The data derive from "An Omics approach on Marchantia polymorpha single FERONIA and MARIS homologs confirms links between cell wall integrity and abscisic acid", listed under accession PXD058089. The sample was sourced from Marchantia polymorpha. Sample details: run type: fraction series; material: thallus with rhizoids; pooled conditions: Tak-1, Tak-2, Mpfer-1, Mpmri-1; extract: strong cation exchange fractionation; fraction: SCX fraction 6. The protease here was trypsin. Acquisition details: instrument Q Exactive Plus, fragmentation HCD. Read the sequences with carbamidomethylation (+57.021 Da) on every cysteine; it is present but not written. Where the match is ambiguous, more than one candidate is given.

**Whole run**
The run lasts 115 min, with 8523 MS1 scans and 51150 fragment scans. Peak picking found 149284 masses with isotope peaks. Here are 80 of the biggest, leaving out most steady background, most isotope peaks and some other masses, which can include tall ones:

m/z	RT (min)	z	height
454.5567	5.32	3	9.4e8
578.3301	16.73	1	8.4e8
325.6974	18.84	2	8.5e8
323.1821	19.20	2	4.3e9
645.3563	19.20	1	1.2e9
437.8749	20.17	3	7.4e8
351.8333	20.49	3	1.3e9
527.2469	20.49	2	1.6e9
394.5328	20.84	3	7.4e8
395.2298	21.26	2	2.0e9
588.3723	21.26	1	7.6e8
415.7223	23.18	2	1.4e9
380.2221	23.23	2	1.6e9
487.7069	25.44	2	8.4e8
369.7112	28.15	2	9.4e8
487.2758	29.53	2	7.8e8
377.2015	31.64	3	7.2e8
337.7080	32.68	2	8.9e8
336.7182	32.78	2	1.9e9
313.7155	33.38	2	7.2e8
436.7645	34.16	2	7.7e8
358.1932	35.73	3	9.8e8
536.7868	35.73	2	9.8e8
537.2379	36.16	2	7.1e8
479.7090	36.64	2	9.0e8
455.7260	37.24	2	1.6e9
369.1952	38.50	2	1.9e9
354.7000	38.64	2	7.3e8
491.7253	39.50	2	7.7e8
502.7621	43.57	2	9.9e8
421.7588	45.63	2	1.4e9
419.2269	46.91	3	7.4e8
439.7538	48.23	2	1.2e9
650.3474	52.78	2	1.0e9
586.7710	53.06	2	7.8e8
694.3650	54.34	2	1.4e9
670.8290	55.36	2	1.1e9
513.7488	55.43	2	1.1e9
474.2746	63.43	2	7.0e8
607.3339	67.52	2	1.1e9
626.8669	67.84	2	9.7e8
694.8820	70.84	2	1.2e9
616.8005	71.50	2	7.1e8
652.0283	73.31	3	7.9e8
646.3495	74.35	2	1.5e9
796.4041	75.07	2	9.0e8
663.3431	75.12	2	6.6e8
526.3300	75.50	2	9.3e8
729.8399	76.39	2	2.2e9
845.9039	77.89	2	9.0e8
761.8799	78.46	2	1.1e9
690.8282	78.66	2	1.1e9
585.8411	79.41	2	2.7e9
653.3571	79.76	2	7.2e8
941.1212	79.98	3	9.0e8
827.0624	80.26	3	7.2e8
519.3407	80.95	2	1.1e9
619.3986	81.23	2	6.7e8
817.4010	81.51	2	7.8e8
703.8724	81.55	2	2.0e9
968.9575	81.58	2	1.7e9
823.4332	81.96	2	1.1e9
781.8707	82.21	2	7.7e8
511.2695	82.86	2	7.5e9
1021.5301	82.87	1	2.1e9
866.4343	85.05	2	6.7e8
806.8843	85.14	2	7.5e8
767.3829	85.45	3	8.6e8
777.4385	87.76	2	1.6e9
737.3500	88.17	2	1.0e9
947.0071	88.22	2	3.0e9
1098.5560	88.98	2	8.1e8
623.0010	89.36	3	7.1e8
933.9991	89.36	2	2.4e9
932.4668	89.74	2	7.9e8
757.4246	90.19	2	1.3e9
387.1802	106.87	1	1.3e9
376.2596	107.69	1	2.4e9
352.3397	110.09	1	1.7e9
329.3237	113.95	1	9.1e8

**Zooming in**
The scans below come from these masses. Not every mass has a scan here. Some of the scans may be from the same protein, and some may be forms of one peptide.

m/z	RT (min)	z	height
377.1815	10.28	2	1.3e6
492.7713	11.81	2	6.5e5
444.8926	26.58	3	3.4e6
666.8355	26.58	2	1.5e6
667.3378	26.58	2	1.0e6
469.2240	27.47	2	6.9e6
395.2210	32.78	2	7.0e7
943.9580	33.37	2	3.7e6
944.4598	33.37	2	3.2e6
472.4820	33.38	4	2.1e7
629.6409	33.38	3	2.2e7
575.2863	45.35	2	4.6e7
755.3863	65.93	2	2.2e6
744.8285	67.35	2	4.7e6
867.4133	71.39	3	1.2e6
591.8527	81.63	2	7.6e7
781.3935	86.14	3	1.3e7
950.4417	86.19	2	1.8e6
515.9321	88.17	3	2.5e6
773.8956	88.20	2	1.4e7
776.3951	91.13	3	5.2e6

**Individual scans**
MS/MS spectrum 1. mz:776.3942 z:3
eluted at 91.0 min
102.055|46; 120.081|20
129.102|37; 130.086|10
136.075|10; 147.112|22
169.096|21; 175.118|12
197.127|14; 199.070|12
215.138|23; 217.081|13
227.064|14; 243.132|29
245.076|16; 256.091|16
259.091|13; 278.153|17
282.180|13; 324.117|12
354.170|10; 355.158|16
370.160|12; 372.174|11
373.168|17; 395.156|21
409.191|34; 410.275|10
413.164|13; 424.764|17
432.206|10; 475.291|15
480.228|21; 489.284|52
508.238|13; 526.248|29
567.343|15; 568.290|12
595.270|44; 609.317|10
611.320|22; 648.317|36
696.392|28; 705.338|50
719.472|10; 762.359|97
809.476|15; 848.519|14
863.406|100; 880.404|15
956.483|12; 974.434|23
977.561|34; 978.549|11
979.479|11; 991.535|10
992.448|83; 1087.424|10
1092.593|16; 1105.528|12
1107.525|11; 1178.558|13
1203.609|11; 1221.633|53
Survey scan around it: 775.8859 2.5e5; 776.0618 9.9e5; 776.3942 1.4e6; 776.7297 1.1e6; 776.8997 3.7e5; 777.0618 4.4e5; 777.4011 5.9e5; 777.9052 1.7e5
Best candidate: EDPALKPVLEEIETGGPAAMMK with an M+1 precursor
Probability correct: 99%
Other contenders: none in contention
Protein: Uncharacterized protein (AXG93_2767s1050, A0A176VXI4)
Peak labels:
102.055  a1
129.102  y1-H2O
130.086  y1-NH3
147.112  y1
169.096  int PA
197.127  int PV
215.138  int LE-CO
217.081  a2
227.064  b2-H2O
243.132  int LE
245.076  b2
259.091  int EE
278.153  y2
282.180  int PAL
324.117  b3-H2O
372.174  int LEE
373.168  y8-NH3^2
395.156  b4-H2O
409.191  y3
410.275  int PALK
413.164  b4
432.206  y9^2
480.228  y4
508.238  b5-H2O
526.248  b5
611.320  b11^2
648.317  y6
705.338  y7
762.359  y8
863.406  y9
974.434  y10-H2O
992.448  y10
1092.593  b10
1105.528  y11
1203.609  b11-H2O
1221.633  b11

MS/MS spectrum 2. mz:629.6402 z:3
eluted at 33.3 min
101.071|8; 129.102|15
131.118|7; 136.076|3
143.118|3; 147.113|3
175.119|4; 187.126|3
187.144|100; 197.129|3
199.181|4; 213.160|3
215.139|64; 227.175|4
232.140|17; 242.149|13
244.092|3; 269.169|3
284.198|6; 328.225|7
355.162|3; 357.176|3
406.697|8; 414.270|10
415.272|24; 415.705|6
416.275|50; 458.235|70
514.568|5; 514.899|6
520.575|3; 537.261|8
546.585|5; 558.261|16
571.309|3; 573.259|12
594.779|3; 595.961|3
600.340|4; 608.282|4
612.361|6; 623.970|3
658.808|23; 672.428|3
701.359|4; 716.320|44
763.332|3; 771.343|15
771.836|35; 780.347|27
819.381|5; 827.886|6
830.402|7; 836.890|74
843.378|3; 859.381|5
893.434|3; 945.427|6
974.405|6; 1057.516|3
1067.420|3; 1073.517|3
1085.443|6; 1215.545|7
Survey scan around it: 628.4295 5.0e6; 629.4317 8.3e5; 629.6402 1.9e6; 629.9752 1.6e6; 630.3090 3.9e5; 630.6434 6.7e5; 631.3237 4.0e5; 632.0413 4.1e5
Best candidate: TLLQDGADKDEKDPEGR
Probability correct: 99%
Other contenders: none in contention
Protein: Uncharacterized protein (AXG93_2767s1050, A0A176VXI4)
Peak labels:
101.071  immonium Q
175.119  y1
187.144  a2
197.129  b2-H2O
199.181  int LL-CO
215.139  b2
227.175  int LL
232.140  y2
242.149  int LQ
244.092  int QD
328.225  b3
357.176  int LQD
406.697  y7-H2O^2
415.705  y7^2
458.235  y4
537.261  y9^2
558.261  y15^3
571.309  b5
573.259  y5
594.779  y10^2
595.961  y16^3
623.970  prec-NH3^3
658.808  y12^2
701.359  y6
716.320  y13^2
771.343  y14-H2O^2
771.836  y14-NH3^2
780.347  y14^2
819.381  b15-H2O^2
827.886  y15-H2O^2
830.402  y7
836.890  y15^2
893.434  y16^2
945.427  y8
1057.516  b10
1073.517  y9

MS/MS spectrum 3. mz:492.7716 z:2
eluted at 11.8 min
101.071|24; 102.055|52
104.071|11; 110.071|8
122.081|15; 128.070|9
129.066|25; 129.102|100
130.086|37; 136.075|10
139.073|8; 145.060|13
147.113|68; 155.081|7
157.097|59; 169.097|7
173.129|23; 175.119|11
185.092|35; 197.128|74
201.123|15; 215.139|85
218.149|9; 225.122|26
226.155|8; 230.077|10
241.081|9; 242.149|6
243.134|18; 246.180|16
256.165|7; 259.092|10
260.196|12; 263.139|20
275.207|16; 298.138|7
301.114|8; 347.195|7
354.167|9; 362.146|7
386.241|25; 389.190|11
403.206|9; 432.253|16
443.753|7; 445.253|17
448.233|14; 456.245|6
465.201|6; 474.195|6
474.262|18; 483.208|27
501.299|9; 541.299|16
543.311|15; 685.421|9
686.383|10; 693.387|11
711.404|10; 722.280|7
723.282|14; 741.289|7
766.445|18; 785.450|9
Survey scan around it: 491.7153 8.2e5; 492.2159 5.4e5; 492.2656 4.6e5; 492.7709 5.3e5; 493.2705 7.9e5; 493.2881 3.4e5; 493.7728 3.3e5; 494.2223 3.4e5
Best candidate: no confident match

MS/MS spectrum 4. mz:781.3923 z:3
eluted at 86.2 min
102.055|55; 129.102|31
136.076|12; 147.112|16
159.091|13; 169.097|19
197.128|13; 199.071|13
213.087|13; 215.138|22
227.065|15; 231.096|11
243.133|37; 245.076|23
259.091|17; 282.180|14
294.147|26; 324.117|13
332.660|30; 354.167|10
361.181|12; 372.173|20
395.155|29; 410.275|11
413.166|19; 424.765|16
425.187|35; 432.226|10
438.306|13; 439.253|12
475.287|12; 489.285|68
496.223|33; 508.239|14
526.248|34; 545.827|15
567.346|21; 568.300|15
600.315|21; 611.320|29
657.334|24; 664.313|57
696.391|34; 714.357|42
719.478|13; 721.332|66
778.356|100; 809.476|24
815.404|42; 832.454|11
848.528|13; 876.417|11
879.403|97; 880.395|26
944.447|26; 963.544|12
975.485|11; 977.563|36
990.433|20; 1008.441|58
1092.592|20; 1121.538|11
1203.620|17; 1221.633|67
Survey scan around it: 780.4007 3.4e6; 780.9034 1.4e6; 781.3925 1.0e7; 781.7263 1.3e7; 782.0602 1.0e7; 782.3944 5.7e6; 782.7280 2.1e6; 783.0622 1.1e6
Best candidate: EDPALKPVLEEIETGGPAAMM(+15.99)K
Probability correct: 95%
Other contenders: none in contention
Protein: Uncharacterized protein (AXG93_2767s1050, A0A176VXI4)
Peak labels:
102.055  a1
129.102  y1-H2O
147.112  y1
169.097  int PA
197.128  int PV
213.087  int DP
215.138  int LE-CO
227.065  b2-H2O
231.096  int ET
243.133  int LE
245.076  b2
259.091  int EE
282.180  int PAL
294.147  y2
324.117  b3-H2O
332.660  y6^2
354.167  int LEE-H2O
372.173  int LEE
395.155  b4-H2O
410.275  int PALK
413.166  b4
425.187  y3
432.226  y4-CH4SO
438.306  int LKPV
439.253  int PVLE
496.223  y4
508.239  b5-H2O
526.248  b5
568.300  int PVLEE
600.315  y6-CH4SO
611.320  b11^2
657.334  y7-CH4SO
664.313  y6
714.357  y8-CH4SO
721.332  y7
778.356  y8
815.404  y9-CH4SO
832.454  b8-H2O
879.403  y9
944.447  y10-CH4SO
963.544  b9
990.433  y10-H2O
1008.441  y10
1092.592  b10
1121.538  y11
1203.620  b11-H2O
1221.633  b11

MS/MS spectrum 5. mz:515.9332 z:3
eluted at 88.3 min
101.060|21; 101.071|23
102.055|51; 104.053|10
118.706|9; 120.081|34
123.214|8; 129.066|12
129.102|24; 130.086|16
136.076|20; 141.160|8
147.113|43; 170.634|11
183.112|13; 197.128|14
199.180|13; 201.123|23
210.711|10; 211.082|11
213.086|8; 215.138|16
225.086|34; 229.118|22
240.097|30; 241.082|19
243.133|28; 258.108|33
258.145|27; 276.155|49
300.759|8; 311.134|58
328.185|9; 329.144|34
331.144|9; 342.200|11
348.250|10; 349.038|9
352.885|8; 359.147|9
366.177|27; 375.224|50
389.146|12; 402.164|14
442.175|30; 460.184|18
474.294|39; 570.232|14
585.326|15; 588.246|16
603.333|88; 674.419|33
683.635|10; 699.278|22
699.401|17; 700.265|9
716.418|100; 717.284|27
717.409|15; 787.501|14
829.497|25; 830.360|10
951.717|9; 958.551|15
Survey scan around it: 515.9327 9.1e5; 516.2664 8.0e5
Best candidate: EQAMQELIEVVEK
Probability correct: 99%
Other contenders: none in contention
Protein: DUF1499 domain-containing protein (Mp_3g02270, A0AAF6AWN1)
Peak labels:
101.071  immonium Q
102.055  a1
104.053  immonium M
129.102  y1-H2O
130.086  y1-NH3
147.113  y1
201.123  int EV-CO
215.138  int EL-CO
229.118  int EV
240.097  b2-H2O
241.082  b2-NH3
243.133  int EL
258.108  b2
258.145  y2-H2O
276.155  y2
311.134  b3-H2O
328.185  int EVV
329.144  b3
331.144  int QAM
342.200  int IEV
375.224  y3
389.146  int MQE
442.175  b4-H2O
460.184  b4
474.294  y4
570.232  b5-H2O
585.326  y5-H2O
588.246  b5
603.333  y5
699.278  b6-H2O
699.401  y6-NH3
700.265  b6-NH3
716.418  y6
717.284  b6
829.497  y7
830.360  b7
958.551  y8

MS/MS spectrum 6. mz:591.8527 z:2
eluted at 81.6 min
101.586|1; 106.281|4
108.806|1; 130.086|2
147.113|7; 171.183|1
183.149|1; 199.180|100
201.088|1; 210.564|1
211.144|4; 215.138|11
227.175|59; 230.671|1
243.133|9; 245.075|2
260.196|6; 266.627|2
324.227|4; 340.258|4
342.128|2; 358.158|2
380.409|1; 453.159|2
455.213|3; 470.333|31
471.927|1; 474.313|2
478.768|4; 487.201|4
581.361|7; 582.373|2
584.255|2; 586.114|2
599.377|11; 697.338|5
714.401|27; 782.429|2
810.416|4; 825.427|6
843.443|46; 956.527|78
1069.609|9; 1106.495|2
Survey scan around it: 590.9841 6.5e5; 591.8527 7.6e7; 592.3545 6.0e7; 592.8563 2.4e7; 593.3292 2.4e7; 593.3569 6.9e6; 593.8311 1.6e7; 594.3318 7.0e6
Best candidate: LLLEDEPLLK
Probability correct: 99%
Other contenders: none in contention
Protein: DJ-1/PfpI domain-containing protein (AXG93_1275s1420, A0A176VN50)
Peak labels:
130.086  y1-NH3
147.113  y1
183.149  int PL-CO
199.180  a2
211.144  int PL
215.138  int LE-CO
227.175  b2
243.133  int LE
245.075  int ED
260.196  y2
324.227  int PLL
340.258  b3
342.128  int DEP
358.158  int LED
455.213  int DEPL
470.333  y4
478.768  y8^2
487.201  int LEDE
581.361  y5-H2O
599.377  y5
714.401  y6
782.429  a7
810.416  b7
825.427  y7-H2O
843.443  y7
956.527  y8
1069.609  y9

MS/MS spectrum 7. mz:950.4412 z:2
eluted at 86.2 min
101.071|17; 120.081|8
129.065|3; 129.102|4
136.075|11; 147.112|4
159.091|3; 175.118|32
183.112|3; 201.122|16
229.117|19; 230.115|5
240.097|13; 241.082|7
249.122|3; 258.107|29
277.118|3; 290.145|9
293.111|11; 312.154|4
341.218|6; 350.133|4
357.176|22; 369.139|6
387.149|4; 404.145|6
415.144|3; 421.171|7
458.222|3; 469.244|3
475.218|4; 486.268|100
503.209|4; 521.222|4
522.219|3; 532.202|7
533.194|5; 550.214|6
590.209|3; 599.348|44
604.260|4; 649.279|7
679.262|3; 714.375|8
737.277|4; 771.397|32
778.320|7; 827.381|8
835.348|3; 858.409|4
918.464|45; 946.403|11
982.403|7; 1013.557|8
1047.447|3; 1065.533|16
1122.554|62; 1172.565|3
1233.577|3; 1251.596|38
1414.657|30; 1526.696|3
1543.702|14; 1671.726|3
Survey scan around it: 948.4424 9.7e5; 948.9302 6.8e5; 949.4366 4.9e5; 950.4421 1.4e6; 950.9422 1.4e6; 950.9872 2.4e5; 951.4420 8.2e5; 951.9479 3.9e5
Best candidate: VEQEYEGFFGDIPVDR
Probability correct: 99%
Other contenders: none in contention
Protein: Uncharacterized protein (AXG93_3960s1220, A0A176VIT5)
Peak labels:
101.071  immonium Q
120.081  immonium F
136.075  immonium Y
175.118  y1
201.122  a2
229.117  b2
230.115  int EQ-CO
240.097  int EQ-H2O
258.107  int EQ
290.145  y2
293.111  int EY
312.154  int PVD
350.133  int YEG
357.176  b3
369.139  int EQE-H2O
387.149  int EQE
421.171  int QEY
486.268  y4
550.214  int EQEY
599.348  y5
649.279  b5
714.375  y6
771.397  y7
778.320  b6
827.381  y14-H2O^2
835.348  b7
918.464  y8
982.403  b8
1065.533  y9
1122.554  y10
1233.577  y11-H2O
1251.596  y11
1414.657  y12
1543.702  y13

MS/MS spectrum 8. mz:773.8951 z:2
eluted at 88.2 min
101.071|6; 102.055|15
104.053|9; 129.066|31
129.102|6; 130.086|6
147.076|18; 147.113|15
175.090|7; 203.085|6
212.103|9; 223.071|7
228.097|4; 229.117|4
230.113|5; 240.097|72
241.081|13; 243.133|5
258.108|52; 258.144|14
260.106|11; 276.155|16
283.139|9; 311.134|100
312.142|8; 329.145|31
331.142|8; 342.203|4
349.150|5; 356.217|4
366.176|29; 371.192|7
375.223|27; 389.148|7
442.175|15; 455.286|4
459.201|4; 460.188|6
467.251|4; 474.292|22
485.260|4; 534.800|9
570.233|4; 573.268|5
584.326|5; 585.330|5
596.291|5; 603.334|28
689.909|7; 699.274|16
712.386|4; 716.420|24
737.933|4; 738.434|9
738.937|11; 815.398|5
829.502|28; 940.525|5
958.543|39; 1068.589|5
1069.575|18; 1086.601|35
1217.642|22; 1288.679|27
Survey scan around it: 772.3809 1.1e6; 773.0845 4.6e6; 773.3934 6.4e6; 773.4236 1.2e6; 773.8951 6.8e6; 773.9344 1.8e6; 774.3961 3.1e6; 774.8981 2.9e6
Best candidate: EQAMQELIEVVEK with an M+1 precursor
Probability correct: 99%
Other contenders: none in contention
Protein: DUF1499 domain-containing protein (Mp_3g02270, A0AAF6AWN1)
Peak labels:
101.071  immonium Q
102.055  a1
104.053  immonium M
129.102  y1-H2O
130.086  y1-NH3
147.113  y1
175.090  int AM-CO
203.085  int AM
229.117  int EV
230.113  a2
240.097  b2-H2O
241.081  b2-NH3
243.133  int EL
258.108  b2
258.144  y2-H2O
260.106  int MQ
276.155  y2
311.134  b3-H2O
329.145  b3
331.142  int QAM
342.203  int IEV
356.217  int ELI
371.192  int QEL
375.223  y3
389.148  int MQE
442.175  b4-H2O
455.286  int LIEV
459.201  int QAMQ
460.188  b4
474.292  y4
485.260  int ELIE
534.800  y9-H2O^2
570.233  b5-H2O
603.334  y5
699.274  b6-H2O
716.420  y6
829.502  y7
940.525  y8-H2O
958.543  y8
1068.589  y9-H2O
1069.575  y9-NH3
1086.601  y9
1217.642  y10
1288.679  y11

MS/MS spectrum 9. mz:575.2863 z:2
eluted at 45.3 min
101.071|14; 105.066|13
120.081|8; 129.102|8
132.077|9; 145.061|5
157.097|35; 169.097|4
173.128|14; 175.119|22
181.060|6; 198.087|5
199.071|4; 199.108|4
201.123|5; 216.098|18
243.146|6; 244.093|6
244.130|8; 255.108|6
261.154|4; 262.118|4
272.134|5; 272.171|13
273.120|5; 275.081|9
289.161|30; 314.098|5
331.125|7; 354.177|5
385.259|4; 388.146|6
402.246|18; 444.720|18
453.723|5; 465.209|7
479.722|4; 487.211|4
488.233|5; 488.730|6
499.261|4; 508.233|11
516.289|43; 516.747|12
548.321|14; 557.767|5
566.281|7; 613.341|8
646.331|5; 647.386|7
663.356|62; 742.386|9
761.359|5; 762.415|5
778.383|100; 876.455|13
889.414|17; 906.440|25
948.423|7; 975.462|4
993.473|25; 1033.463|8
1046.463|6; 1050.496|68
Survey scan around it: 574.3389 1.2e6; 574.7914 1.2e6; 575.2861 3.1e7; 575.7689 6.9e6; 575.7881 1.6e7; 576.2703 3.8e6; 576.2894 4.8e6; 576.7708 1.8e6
Best candidate: VGSQDFNINR
Probability correct: 99%
Other contenders: none in contention
Protein: DUF1499 domain-containing protein (Mp_3g02270, A0AAF6AWN1)
Peak labels:
101.071  immonium Q
120.081  immonium F
129.102  a2
145.061  int GS
157.097  b2
175.119  y1
198.087  int SQ-H2O
216.098  int SQ
244.093  int QD
244.130  b3
255.108  int GSQ-H2O
262.118  int FN
272.134  y2-NH3
273.120  int GSQ
289.161  y2
331.125  int SQD
354.177  b4-H2O
388.146  int GSQD
402.246  y3
444.720  y7-H2O^2
453.723  y7^2
487.211  b5
488.233  y8-H2O^2
488.730  y8-NH3^2
499.261  y4-NH3
516.289  y4
516.747  y9-H2O^2
566.281  prec-H2O^2
646.331  y5-NH3
663.356  y5
761.359  y6-NH3
778.383  y6
889.414  y7-NH3
906.440  y7
993.473  y8
1033.463  y9-NH3
1050.496  y9

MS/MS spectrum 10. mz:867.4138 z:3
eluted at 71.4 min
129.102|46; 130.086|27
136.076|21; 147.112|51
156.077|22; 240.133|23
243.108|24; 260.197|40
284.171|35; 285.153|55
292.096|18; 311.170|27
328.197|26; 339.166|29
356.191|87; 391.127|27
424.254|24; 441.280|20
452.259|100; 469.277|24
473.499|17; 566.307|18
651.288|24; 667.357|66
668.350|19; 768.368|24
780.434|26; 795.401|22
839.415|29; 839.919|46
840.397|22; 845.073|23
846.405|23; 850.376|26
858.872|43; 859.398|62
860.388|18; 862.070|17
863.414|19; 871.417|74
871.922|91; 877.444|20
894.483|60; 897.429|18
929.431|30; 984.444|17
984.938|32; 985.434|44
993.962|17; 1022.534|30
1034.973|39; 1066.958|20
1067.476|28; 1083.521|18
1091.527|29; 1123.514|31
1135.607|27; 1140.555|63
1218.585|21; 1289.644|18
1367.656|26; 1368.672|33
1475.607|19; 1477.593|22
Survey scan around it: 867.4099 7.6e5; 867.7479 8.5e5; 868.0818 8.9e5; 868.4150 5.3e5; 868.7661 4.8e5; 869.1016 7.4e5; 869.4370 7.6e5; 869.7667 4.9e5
Best candidate: LGNALM(+15.99)QDPAM(+31.99)SGMLQNLTNPAHK
Probability correct: 50%
Other contenders: LGNALM(+15.99)QDPAMSGM(+31.99)LQNLTNPAHK - 40%
Protein: Uncharacterized protein (AXG93_2767s1050, A0A176VXI4)
Peak labels (best match):
129.102  y1-H2O
130.086  y1-NH3
147.112  y1
243.108  int GNA
284.171  y2
285.153  b3
328.197  a4
339.166  b4-NH3
356.191  b4
391.127  int M(+15.99)QD
441.280  a5
452.259  y4
469.277  b5
566.307  y5
667.357  y6
780.434  y7
795.401  b8-CH4SO
859.398  b8
871.417  y16^2
871.922  y16^2+i
877.444  y8-NH3
894.483  y8
984.444  y18-NH3^2
984.938  y18-NH3^2+i
985.434  y18-NH3^2+2i
1022.534  y9
1135.607  y10

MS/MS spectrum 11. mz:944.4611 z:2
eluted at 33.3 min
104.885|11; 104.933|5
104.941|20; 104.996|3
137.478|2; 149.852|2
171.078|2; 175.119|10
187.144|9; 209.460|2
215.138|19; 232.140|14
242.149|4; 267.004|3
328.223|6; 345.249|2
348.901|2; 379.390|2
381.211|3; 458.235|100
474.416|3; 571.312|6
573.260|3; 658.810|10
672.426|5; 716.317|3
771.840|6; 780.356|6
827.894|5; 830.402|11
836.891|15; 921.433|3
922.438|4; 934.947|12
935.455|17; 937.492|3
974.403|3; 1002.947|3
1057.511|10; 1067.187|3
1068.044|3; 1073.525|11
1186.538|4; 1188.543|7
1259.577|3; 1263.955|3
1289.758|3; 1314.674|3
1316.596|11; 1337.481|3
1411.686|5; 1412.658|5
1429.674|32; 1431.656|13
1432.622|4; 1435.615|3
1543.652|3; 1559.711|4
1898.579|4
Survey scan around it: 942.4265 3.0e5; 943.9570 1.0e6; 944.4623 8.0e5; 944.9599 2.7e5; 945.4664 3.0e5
Best candidate: TLLQDGADKDEKDPEGR with an M+1 precursor
Probability correct: 99%
Other contenders: none in contention
Protein: Uncharacterized protein (AXG93_2767s1050, A0A176VXI4)
Peak labels:
175.119  y1
187.144  a2
215.138  b2
232.140  y2
242.149  int LQ
328.223  b3
458.235  y4
571.312  b5
573.260  y5
658.810  y12^2
716.317  y13^2
771.840  y14-NH3^2
780.356  y14^2
827.894  y15-H2O^2
830.402  y7
836.891  y15^2
934.947  prec-H2O^2
935.455  prec-NH3^2
1057.511  b10
1073.525  y9
1186.538  b11
1188.543  y10
1259.577  y11
1314.674  b12
1316.596  y12
1411.686  b13-H2O
1412.658  b13-NH3
1429.674  b13
1431.656  y13
1559.711  y14

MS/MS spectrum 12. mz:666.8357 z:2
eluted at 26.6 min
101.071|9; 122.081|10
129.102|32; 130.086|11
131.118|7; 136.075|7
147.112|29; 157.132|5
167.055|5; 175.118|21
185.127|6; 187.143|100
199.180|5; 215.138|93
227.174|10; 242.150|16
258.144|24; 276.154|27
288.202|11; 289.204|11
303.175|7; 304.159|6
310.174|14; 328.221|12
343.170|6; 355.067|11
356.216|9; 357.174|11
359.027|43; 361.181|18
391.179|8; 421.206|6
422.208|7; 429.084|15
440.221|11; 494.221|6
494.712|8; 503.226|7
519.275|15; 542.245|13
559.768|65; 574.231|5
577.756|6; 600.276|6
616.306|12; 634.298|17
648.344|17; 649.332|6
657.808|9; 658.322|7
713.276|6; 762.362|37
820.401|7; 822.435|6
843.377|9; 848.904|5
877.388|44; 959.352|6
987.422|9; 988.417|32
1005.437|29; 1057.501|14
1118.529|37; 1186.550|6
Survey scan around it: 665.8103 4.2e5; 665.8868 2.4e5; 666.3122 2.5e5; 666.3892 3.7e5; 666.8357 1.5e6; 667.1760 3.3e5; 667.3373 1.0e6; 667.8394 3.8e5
Compared with scan 2, the neutral mass is about 554.24 Da lighter. Shared peaks include that scan's b2, b3 and b10. Moved by the same mass, divided by the ion's charge: scan 2's y6 to 147.112 (y1 here), y7 to 276.154 (y2 here), y8 to 391.179 (y3 here), y9 to 519.275 (y4 here), y14^2 to 503.226 (y9^2 here).
Best candidate: TLLQDGADKDEK
Probability correct: 99%
Other contenders: none in contention
Protein: Uncharacterized protein (AXG93_2767s1050, A0A176VXI4)
Peak labels:
101.071  immonium Q
129.102  y1-H2O
130.086  y1-NH3
147.112  y1
187.143  a2
199.180  int LL-CO
215.138  b2
227.174  int LL
242.150  int LQ
258.144  y2-H2O
276.154  y2
328.221  b3
357.174  int LQD
391.179  y3
494.221  y9-H2O^2
494.712  y9-NH3^2
503.226  y9^2
519.275  y4
559.768  y10^2
616.306  y11^2
634.298  y5
658.322  prec-NH3^2
762.362  y7
877.388  y8
987.422  y9-H2O
988.417  y9-NH3
1005.437  y9
1057.501  b10
1118.529  y10
1186.550  b11

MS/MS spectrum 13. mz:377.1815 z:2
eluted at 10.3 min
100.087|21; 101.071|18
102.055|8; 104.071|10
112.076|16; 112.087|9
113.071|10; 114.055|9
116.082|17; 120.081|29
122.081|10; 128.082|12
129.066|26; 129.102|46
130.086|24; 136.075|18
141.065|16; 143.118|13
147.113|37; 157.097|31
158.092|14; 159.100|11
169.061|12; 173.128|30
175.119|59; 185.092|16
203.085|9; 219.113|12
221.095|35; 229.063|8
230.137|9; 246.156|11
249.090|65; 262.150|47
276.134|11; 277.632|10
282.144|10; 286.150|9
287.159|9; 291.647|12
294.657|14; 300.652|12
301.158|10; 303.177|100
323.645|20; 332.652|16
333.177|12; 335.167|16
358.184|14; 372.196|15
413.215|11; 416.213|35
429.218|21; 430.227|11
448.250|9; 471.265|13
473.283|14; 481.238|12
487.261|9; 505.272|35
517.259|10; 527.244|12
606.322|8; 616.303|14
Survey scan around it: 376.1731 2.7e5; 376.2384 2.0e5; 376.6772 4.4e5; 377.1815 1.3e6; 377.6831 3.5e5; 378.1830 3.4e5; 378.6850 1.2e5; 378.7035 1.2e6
Best candidate: M(+15.99)TAATSR
Probability correct: 55%
Other contenders: something else - 45%
Protein: Uncharacterized protein (MARPO_0072s0102, A0A2R6WND4), if the peptide is right
Peak labels:
112.087  immonium R-NH3
158.092  y1-NH3
175.119  y1
185.092  b2-CH4SO
221.095  a2
249.090  b2
262.150  y2
294.657  y6-H2O^2
487.261  y5-H2O
505.272  y5
606.322  y6

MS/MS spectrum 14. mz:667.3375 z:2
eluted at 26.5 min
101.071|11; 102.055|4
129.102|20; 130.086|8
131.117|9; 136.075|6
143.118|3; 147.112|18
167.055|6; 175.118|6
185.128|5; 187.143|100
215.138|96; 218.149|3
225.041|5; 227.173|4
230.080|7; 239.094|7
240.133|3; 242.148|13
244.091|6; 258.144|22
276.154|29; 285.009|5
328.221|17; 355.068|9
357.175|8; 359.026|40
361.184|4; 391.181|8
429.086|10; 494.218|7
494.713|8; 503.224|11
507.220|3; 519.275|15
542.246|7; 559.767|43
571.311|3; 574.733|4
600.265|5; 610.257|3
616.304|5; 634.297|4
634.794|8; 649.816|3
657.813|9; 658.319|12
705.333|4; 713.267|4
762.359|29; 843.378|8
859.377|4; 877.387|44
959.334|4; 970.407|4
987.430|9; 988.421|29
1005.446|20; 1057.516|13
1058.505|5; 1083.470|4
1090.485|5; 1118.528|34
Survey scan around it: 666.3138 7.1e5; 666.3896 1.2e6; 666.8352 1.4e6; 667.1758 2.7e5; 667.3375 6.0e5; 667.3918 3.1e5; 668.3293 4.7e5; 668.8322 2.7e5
Best candidate: TLLQDGADKDEK with an M+1 precursor
Probability correct: 99%
Other contenders: none in contention
Protein: Uncharacterized protein (AXG93_2767s1050, A0A176VXI4)
Peak labels:
101.071  immonium Q
102.055  immonium E
129.102  y1-H2O
130.086  y1-NH3
147.112  y1
187.143  a2
215.138  b2
227.173  int LL
242.148  int LQ
244.091  int QD
258.144  y2-H2O
276.154  y2
328.221  b3
357.175  int LQD
391.181  y3
494.218  y9-H2O^2
494.713  y9-NH3^2
503.224  y9^2
519.275  y4
559.767  y10^2
571.311  b5
616.304  y11^2
634.297  y5
658.319  prec-NH3^2
705.333  y6
762.359  y7
859.377  y8-H2O
877.387  y8
987.430  y9-H2O
988.421  y9-NH3
1005.446  y9
1057.516  b10
1118.528  y10

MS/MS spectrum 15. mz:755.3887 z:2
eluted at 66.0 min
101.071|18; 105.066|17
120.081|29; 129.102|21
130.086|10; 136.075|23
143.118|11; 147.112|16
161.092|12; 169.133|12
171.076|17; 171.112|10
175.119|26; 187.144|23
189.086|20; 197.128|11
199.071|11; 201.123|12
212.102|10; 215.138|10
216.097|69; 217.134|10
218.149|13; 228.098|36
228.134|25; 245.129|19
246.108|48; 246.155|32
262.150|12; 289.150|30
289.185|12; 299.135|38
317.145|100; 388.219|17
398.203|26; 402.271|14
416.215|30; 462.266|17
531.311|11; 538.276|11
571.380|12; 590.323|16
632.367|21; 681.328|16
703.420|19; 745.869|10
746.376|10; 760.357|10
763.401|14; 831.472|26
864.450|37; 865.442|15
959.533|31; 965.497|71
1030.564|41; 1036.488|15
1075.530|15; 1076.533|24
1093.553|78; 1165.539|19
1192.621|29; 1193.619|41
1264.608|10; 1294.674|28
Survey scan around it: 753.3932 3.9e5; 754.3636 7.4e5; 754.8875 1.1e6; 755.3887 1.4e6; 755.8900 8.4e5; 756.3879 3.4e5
Best candidate: SQTYAQQLQSLSR
Probability correct: 99%
Other contenders: none in contention
Protein: Uncharacterized protein (MARPO_0072s0102, A0A2R6WND4)
Peak labels:
101.071  immonium Q
136.075  immonium Y
175.119  y1
199.071  b2-NH3
216.097  b2
262.150  y2
289.150  a3
299.135  b3-H2O
317.145  b3
462.266  y4
590.323  y5
746.376  prec-H2O^2
831.472  y7
959.533  y8
1030.564  y9
1193.619  y10
1294.674  y11
Likely interfering peptide: TSGAVQTTMTELAAK, charge 2, m/z 754.88; its peaks: y1 147.112, b2 189.086, y2 218.149, b3 246.108, y3 289.185, y4 402.271, b5 416.215, y5 531.311, y7 763.401, y8 864.450, y9 965.497, y10 1093.553, y11 1192.621

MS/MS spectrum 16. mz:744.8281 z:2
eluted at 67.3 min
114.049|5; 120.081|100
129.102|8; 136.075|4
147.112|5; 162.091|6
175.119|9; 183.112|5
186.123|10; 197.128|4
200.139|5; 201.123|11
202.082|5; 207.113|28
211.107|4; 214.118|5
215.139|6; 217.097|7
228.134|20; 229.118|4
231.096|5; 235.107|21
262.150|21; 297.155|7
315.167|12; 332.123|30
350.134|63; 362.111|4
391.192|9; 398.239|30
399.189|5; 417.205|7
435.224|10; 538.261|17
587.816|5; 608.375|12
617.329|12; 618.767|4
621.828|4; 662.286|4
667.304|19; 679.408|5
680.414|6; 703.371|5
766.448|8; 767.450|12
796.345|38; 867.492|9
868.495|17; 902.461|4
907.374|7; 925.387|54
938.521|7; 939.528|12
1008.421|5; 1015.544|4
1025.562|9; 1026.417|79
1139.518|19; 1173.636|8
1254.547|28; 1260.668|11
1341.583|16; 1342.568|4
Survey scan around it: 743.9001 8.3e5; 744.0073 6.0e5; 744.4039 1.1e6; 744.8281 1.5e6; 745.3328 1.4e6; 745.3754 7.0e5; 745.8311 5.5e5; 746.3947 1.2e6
Best candidate: FSDLTEEEFESR
Probability correct: 99%
Other contenders: none in contention
Protein: Uncharacterized protein (MARPO_0122s0009, A0A2R6W9Q0)
Peak labels:
120.081  immonium F
175.119  y1
197.128  int LT-H2O
201.123  int DL-CO
207.113  a2
215.139  int LT
217.097  b2-H2O
229.118  int DL
231.096  int TE
235.107  b2
262.150  y2
332.123  b3-H2O
350.134  b3
391.192  y3
538.261  y4
618.767  y10-H2O^2
662.286  y11-H2O^2
667.304  y5
796.345  y6
907.374  y7-H2O
925.387  y7
1008.421  y8-H2O
1139.518  y9
1254.547  y10
1341.583  y11
Likely interfering peptide: INSFSATSAPLPGPK, charge 2, m/z 743.90; its peaks: y1 147.112, b2 228.134, b3 315.167, y4 398.239, y6 608.375, y7 679.408, y8 766.448, y9 867.492, y11 1025.562

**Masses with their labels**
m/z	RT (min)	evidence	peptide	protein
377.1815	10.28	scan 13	M(+15.99)TAATSR (uncertain)	Uncharacterized protein (A0A2R6WND4), if the peptide is right
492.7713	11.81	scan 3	unknown	-
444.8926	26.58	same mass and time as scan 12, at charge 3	TLLQDGADKDEK	Uncharacterized protein (A0A176VXI4)
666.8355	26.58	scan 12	TLLQDGADKDEK	Uncharacterized protein (A0A176VXI4)
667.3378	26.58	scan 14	TLLQDGADKDEK with an M+1 precursor	Uncharacterized protein (A0A176VXI4)
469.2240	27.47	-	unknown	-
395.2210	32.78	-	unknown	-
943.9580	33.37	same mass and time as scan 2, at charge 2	TLLQDGADKDEKDPEGR	Uncharacterized protein (A0A176VXI4)
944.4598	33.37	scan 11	TLLQDGADKDEKDPEGR with an M+1 precursor	Uncharacterized protein (A0A176VXI4)
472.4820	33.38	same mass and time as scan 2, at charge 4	TLLQDGADKDEKDPEGR	Uncharacterized protein (A0A176VXI4)
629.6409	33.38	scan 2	TLLQDGADKDEKDPEGR	Uncharacterized protein (A0A176VXI4)
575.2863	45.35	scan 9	VGSQDFNINR	DUF1499 domain-containing protein (A0AAF6AWN1)
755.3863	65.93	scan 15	SQTYAQQLQSLSR	Uncharacterized protein (A0A2R6WND4)
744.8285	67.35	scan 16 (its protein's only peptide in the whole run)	FSDLTEEEFESR	Uncharacterized protein (A0A2R6W9Q0) (rests on one peptide)
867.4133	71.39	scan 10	LGNALM(+15.99)QDPAM(+31.99)SGMLQNLTNPAHK (site uncertain)	Uncharacterized protein (A0A176VXI4)
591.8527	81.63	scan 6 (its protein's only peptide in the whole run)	LLLEDEPLLK	DJ-1/PfpI domain-containing protein (A0A176VN50) (rests on one peptide)
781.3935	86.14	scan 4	EDPALKPVLEEIETGGPAAMM(+15.99)K	Uncharacterized protein (A0A176VXI4)
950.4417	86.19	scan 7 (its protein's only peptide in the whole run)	VEQEYEGFFGDIPVDR	Uncharacterized protein (A0A176VIT5) (rests on one peptide)
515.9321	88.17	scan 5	EQAMQELIEVVEK	DUF1499 domain-containing protein (A0AAF6AWN1)
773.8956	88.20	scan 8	EQAMQELIEVVEK with an M+1 precursor	DUF1499 domain-containing protein (A0AAF6AWN1)
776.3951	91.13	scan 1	EDPALKPVLEEIETGGPAAMMK with an M+1 precursor	Uncharacterized protein (A0A176VXI4)

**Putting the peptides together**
- Scans 1, 2, 4, 10, 11, 12 and 14: 4 peptides of Uncharacterized protein (AXG93_2767s1050, A0A176VXI4). These scans cover residues 122-145, 157-178 and 240-256 of its 346 residues.
- Scans 5, 8 and 9: 2 peptides of DUF1499 domain-containing protein (Mp_3g02270, A0AAF6AWN1). These scans cover residues 154-166 and 219-228 of its 248 residues.